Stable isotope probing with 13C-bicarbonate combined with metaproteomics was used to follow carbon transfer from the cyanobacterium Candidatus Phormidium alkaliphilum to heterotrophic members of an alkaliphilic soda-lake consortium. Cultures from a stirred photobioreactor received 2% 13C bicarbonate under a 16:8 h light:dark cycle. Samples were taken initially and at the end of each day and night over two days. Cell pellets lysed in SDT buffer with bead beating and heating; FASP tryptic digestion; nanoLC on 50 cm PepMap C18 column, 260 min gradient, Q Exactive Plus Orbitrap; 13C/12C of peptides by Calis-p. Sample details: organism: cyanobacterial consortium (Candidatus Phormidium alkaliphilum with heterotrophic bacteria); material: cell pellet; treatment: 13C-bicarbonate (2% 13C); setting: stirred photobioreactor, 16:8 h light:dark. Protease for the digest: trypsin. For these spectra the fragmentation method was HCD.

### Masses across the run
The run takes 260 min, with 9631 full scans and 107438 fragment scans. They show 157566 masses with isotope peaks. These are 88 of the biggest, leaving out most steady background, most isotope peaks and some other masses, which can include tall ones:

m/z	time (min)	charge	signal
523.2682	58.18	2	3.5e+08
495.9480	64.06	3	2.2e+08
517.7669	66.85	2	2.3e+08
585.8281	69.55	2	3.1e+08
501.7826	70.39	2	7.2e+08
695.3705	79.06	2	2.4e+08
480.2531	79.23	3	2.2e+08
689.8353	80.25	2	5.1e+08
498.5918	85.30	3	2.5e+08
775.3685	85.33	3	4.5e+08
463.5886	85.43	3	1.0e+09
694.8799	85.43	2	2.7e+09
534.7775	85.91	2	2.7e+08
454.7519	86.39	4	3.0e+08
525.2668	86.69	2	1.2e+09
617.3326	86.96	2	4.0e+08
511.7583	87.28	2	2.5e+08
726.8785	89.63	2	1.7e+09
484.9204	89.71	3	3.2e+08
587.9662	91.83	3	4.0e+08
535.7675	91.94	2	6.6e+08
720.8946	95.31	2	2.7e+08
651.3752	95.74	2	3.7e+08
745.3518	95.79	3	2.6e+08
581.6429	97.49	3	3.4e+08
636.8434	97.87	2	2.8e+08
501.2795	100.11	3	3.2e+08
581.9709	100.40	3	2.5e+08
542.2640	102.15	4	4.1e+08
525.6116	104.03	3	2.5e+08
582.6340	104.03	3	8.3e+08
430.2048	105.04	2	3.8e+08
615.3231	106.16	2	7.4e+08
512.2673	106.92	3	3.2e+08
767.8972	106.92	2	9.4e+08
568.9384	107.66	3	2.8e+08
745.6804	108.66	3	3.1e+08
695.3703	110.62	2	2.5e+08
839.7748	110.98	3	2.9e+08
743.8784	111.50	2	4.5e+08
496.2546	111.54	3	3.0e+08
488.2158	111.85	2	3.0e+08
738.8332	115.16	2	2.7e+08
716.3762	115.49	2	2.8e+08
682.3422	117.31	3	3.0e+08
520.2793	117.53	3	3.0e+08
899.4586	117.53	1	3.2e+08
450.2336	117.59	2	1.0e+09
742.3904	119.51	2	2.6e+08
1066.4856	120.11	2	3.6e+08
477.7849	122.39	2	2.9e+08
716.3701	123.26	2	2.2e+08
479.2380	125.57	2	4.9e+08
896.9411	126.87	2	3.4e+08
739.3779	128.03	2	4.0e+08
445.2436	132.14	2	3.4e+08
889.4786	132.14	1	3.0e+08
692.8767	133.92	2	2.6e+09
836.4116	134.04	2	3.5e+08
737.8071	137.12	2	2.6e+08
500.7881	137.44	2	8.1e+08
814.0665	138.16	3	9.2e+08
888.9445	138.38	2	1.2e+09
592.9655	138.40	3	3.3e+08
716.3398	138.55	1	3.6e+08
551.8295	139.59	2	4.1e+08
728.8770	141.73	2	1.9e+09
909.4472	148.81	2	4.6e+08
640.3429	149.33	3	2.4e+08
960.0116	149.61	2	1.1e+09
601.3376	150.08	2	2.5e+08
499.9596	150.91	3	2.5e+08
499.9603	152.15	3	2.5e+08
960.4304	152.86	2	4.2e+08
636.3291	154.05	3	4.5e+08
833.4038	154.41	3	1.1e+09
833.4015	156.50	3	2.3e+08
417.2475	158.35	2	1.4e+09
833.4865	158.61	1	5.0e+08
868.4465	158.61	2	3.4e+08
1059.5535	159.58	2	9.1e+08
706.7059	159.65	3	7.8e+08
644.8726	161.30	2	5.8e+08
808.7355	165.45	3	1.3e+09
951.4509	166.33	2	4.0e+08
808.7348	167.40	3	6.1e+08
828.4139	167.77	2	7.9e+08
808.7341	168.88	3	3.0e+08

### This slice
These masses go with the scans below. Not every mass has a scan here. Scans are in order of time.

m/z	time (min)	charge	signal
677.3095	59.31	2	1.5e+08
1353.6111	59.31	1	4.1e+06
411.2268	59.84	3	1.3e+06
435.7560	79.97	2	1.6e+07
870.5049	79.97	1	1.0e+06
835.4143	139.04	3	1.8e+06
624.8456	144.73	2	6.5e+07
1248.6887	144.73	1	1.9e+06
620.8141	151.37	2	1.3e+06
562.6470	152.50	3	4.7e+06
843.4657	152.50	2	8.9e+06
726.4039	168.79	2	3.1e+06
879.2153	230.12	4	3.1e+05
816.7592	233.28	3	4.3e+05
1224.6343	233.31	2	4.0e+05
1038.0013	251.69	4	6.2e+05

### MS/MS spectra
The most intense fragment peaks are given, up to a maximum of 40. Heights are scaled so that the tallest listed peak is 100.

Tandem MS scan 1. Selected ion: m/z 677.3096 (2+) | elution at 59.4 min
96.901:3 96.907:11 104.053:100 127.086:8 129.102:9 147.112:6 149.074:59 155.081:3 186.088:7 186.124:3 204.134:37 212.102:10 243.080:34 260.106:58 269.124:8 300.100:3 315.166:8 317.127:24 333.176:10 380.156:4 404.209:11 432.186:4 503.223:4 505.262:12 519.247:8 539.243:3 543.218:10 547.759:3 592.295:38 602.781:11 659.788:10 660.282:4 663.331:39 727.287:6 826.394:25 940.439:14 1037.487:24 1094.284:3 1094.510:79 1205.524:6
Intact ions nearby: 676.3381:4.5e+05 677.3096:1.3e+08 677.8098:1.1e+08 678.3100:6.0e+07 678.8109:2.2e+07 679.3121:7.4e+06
Proposed peptides:
* MQGPNYASTAEGK	secure, 99%
Peak annotations:
- 147.112: y1
- 204.134: y2
- 333.176: y3
- 404.209: y4
- 505.262: y5
- 592.295: y6
- 663.331: y7
- 826.394: y8
- 940.439: y9
- 1037.487: y10
- 519.247: y10²⁺
- 1094.510: y11
- 547.759: y11²⁺
- 260.106: b2
- 317.127: b3
- 129.102: y1-H2O
- 186.124: y2-H2O
- 315.166: y3-H2O
- 539.243: y11-NH3²⁺
- 602.781: y12-H2O²⁺
- 243.080: b2-NH3
- 300.100: b3-NH3
- 127.086: int(GP-CO)
- 155.081: int(GP)
- 186.088: int(QG)
- 212.102: int(PN)
- 269.124: int(GPN)
- 432.186: int(GPNY)
- 104.053: immonium M

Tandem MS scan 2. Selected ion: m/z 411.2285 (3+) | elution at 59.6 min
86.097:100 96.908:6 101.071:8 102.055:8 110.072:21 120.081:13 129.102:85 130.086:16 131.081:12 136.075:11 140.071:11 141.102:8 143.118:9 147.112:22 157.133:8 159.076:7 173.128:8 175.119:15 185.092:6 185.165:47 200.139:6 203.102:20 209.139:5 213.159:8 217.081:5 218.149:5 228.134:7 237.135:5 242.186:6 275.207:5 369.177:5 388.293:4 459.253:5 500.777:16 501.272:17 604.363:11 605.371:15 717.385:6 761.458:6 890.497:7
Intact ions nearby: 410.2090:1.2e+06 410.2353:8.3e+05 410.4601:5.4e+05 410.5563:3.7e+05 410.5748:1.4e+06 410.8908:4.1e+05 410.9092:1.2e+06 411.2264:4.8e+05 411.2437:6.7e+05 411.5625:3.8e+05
Proposed peptides:
* SAGVTVEDVAKR	uncertain, 50%
* VIEDAKQMGIK	outside chance, 10%
Peak annotations under the best match:
- 175.119: y1
- 717.385: y6
- 459.253: y8²⁺
- 159.076: b2
- 131.081: a2
- 102.055: immonium E

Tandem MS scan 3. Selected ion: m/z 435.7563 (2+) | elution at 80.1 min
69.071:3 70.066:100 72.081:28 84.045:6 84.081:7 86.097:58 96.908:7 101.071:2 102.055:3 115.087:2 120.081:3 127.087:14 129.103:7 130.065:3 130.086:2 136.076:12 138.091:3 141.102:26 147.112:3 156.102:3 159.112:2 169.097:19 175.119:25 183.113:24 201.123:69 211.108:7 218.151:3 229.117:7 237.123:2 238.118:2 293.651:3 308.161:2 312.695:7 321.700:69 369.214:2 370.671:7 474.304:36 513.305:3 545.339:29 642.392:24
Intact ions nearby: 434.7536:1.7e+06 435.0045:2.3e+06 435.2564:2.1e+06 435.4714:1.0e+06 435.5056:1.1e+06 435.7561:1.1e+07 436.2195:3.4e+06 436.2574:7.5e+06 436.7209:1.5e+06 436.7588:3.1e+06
Proposed peptides:
* EVPASLVR	secure, 98%
Peak annotations:
- 175.119: y1
- 474.304: y4
- 545.339: y5
- 642.392: y6
- 321.700: y6²⁺
- 229.117: b2
- 312.695: y6-H2O²⁺
- 211.108: b2-H2O
- 308.161: b3-H2O
- 102.055: a1
- 201.123: a2
- 141.102: int(PA-CO)
- 169.097: int(PA)
- 369.214: int(PASL)
- 70.066: immonium P
- 72.081: immonium V
- 84.045: immonium E-H2O
- 86.097: immonium L/I

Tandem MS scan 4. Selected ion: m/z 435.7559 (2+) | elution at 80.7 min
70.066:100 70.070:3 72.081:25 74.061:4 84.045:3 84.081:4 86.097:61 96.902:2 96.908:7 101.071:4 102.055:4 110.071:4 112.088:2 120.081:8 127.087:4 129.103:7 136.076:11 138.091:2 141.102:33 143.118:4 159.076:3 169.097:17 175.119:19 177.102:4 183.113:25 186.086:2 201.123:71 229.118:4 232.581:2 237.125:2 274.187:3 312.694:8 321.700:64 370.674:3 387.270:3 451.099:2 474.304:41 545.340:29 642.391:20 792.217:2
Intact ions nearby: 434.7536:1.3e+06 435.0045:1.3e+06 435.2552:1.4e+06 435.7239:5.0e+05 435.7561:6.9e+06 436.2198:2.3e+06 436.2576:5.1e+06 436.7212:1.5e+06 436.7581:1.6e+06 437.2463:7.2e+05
Same precursor as scan 3. Recurring here: scan 3's b2, y1, y4, y5, y6 and y6²⁺.
Proposed peptides:
* EVPASLVR	secure, 99%
Peak annotations:
- 175.119: y1
- 274.187: y2
- 387.270: y3
- 474.304: y4
- 545.340: y5
- 642.391: y6
- 321.700: y6²⁺
- 229.118: b2
- 312.694: y6-H2O²⁺
- 102.055: a1
- 201.123: a2
- 141.102: int(PA-CO)
- 159.076: int(AS)
- 169.097: int(PA)
- 70.066: immonium P
- 72.081: immonium V
- 84.045: immonium E-H2O
- 86.097: immonium L/I
- 112.088: immonium R-NH3

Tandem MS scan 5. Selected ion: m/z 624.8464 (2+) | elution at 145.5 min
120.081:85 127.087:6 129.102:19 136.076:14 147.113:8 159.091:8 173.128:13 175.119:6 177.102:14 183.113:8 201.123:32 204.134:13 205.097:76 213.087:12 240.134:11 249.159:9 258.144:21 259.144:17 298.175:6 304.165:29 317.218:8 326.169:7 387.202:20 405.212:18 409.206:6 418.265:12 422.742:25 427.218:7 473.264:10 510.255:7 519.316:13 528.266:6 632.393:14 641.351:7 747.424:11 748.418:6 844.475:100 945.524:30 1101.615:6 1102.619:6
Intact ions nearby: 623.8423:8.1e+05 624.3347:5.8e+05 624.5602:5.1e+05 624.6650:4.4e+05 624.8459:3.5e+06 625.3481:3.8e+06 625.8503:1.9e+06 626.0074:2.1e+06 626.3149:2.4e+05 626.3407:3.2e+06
Proposed peptides:
* FGVTPDLTTLGK	secure, 99%
Peak annotations:
- 147.113: y1
- 204.134: y2
- 317.218: y3
- 418.265: y4
- 519.316: y5
- 632.393: y6
- 747.424: y7
- 844.475: y8
- 422.742: y8²⁺
- 945.524: y9
- 473.264: y9²⁺
- 1101.615: y11
- 205.097: b2
- 304.165: b3
- 405.212: b4
- 129.102: y1-H2O
- 387.202: b4-H2O
- 177.102: a2
- 173.128: int(VT-CO)
- 183.113: int(VT-H2O)
- 201.123: int(VT)
- 213.087: int(PD)
- 240.134: int(GVT-H2O)
- 258.144: int(GVT)
- 298.175: int(VTP)
- 326.169: int(PDL)
- 427.218: int(TPDL)
- 528.266: int(PDLTT)
- 641.351: int(PDLTTL)
- 120.081: immonium F
- 1102.619: y11 M+1

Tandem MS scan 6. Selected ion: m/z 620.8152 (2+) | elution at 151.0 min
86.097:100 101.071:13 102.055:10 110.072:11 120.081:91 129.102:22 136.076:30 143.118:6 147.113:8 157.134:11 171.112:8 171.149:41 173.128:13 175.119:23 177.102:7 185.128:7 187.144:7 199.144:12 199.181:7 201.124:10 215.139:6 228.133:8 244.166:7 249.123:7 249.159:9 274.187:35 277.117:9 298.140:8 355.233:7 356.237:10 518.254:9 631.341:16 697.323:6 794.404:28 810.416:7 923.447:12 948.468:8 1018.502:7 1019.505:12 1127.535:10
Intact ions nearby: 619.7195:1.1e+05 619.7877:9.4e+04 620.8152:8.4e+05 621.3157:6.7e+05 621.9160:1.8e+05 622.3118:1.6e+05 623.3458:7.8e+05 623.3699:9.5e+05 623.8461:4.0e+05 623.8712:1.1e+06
Proposed peptides:
* LGFEYLEDVR	secure, 99%
Peak annotations:
- 175.119: y1
- 274.187: y2
- 518.254: y4
- 631.341: y5
- 794.404: y6
- 923.447: y7
- 1127.535: y9
- 171.112: b2
- 143.118: a2
- 249.123: int(FE-CO)
- 277.117: int(FE)
- 86.097: immonium L/I
- 102.055: immonium E
- 120.081: immonium F
- 136.076: immonium Y

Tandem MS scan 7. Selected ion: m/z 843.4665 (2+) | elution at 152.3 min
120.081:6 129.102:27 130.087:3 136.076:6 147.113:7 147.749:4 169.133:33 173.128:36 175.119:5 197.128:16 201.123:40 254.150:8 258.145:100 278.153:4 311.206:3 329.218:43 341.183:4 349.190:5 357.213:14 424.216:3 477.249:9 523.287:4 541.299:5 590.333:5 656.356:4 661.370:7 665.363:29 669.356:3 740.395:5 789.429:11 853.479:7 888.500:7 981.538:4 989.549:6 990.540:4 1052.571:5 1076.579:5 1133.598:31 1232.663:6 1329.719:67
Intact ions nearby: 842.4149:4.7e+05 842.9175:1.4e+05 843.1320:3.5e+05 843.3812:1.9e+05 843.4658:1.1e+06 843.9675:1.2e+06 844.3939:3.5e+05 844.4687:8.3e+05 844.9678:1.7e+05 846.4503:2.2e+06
Proposed peptides:
* SLGVPVGSTVQAIQAMK	secure, 99%
Peak annotations:
- 147.113: y1
- 278.153: y2
- 349.190: y3
- 477.249: y4
- 590.333: y5
- 661.370: y6
- 789.429: y7
- 888.500: y8
- 989.549: y9
- 1076.579: y10
- 1133.598: y11
- 1232.663: y12
- 1329.719: y13
- 665.363: y13²⁺
- 201.123: b2
- 258.145: b3
- 357.213: b4
- 129.102: y1-H2O
- 130.087: y1-NH3
- 656.356: y13-H2O²⁺
- 173.128: a2
- 329.218: a4
- 169.133: int(VP-CO)
- 197.128: int(VP)
- 254.150: int(GVP)
- 341.183: int(PVGS)
- 541.299: int(PVGSTV)

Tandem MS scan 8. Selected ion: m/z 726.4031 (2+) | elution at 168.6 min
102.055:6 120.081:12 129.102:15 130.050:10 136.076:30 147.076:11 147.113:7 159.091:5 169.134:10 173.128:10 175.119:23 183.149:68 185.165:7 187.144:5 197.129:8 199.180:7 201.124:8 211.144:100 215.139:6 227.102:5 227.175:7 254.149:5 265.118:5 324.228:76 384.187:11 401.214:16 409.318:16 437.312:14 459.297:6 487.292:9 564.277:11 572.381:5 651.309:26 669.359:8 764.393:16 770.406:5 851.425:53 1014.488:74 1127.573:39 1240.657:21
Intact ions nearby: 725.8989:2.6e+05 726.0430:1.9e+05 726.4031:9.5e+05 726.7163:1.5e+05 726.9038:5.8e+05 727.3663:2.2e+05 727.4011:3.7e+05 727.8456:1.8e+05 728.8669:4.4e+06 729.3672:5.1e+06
Proposed peptides:
* LPLLYSLSYPER selected as M+1	secure, 99%
Peak annotations:
- 175.119: y1
- 401.214: y3
- 564.277: y4
- 651.309: y5
- 764.393: y6
- 851.425: y7
- 1014.488: y8
- 1127.573: y9
- 1240.657: y10
- 669.359: y11²⁺
- 211.144: b2
- 324.228: b3
- 437.312: b4
- 384.187: y3-NH3
- 183.149: a2
- 409.318: a4
- 173.128: int(SL-CO)
- 199.180: int(LL-CO)
- 201.124: int(SL)
- 227.102: int(PE)
- 227.175: int(LL)
- 487.292: int(PLLY)
- 102.055: immonium E
- 136.076: immonium Y

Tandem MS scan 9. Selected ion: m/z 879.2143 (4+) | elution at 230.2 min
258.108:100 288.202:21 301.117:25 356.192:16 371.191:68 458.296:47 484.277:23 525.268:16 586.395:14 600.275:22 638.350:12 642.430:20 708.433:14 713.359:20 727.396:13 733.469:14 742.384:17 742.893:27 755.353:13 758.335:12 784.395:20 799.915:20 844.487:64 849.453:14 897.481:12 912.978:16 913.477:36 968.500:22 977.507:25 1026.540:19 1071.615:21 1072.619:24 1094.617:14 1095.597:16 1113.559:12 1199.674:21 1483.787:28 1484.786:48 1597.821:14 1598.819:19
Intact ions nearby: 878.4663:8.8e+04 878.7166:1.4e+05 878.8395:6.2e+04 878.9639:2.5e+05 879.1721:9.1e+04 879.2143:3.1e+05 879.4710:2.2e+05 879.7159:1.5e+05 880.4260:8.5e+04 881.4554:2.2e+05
Proposed peptides:
* DAALITAAYGLGENVVQGAVNPDEYFVFKPTLK selected as M+3	favoured, 80%
Peak annotations:
- 458.296: y4
- 586.395: y5
- 1483.787: y12
- 1597.821: y13
- 912.978: y16²⁺
- 1026.540: y18²⁺
- 258.108: b3
- 371.191: b4
- 484.277: b5
- 727.396: b8
- 968.500: y17-NH3²⁺
- 638.350: b7-H2O
- 356.192: int(VQGA)
- 913.477: y16²⁺ M+1
- 1484.786: y12 M+1
- 1598.819: y13 M+1

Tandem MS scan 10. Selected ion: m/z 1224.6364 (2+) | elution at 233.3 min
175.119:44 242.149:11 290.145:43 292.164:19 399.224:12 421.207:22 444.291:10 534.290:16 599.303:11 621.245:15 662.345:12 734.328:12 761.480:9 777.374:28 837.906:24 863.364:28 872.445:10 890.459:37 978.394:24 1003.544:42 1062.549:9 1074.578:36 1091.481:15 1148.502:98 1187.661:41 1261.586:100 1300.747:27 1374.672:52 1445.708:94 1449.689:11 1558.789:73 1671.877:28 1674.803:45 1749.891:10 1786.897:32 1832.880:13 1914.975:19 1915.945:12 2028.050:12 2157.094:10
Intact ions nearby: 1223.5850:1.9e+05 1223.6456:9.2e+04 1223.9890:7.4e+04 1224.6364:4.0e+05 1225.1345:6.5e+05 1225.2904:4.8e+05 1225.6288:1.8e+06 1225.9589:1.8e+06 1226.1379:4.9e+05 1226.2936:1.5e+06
Proposed peptides:
* YKELQDIIAILGLDELSEDDR	probable, 90%
Peak annotations:
- 175.119: y1
- 290.145: y2
- 621.245: y5
- 734.328: y6
- 863.364: y7
- 978.394: y8
- 1091.481: y9
- 1148.502: y10
- 1261.586: y11
- 1374.672: y12
- 1445.708: y13
- 1558.789: y14
- 1671.877: y15
- 1786.897: y16
- 2028.050: y18
- 2157.094: y19
- 292.164: b2
- 421.207: b3
- 534.290: b4
- 662.345: b5
- 777.374: b6
- 890.459: b7
- 1003.544: b8
- 1074.578: b9
- 1187.661: b10
- 1300.747: b11
- 872.445: b7-H2O
- 242.149: int(LQ)
- 399.224: int(LGLD)

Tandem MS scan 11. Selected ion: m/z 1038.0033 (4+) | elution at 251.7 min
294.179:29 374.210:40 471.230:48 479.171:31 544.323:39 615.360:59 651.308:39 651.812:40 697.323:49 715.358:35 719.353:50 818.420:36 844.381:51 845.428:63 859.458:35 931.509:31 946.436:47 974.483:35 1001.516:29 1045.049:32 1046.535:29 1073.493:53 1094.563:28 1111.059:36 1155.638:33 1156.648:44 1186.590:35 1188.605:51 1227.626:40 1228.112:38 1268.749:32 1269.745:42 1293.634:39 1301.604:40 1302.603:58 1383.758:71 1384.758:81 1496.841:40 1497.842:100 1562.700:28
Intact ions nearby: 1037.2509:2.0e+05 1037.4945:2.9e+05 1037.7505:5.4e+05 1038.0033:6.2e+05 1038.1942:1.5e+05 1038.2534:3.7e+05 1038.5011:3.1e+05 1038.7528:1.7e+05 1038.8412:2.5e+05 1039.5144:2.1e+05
Proposed peptides:
* ADRQPEFTQLDMEMSFM(ox)SFDEIIDLNEALVAHIFK selected as M+2	probable, 85%
Peak annotations:
- 294.179: y2
- 544.323: y4
- 615.360: y5
- 1111.059: y19²⁺
- 1228.112: y21²⁺
- 1293.634: y22²⁺
- 471.230: b4
- 697.323: b6
- 844.381: b7
- 1073.493: b9
- 1186.590: b10
- 1301.604: b11
- 651.308: b11²⁺
- 651.812: b11²⁺ M+1
- 1302.603: b11 M+1

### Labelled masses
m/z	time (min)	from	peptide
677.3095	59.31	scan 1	MQGPNYASTAEGK
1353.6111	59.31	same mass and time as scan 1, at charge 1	MQGPNYASTAEGK
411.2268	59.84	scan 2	SAGVTVEDVAKR (uncertain)
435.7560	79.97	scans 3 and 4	EVPASLVR
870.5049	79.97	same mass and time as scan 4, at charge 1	EVPASLVR
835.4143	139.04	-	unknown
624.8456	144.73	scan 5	FGVTPDLTTLGK
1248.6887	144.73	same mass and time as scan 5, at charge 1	FGVTPDLTTLGK
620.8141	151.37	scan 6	LGFEYLEDVR
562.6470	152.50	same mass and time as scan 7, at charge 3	SLGVPVGSTVQAIQAMK
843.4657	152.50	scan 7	SLGVPVGSTVQAIQAMK
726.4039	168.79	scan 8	LPLLYSLSYPER selected as M+1
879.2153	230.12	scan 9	DAALITAAYGLGENVVQGAVNPDEYFVFKPTLK selected as M+3 (uncertain)
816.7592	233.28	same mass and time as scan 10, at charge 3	YKELQDIIAILGLDELSEDDR
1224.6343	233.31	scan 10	YKELQDIIAILGLDELSEDDR
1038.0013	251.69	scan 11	ADRQPEFTQLDMEMSFM(ox)SFDEIIDLNEALVAHIFK selected as M+2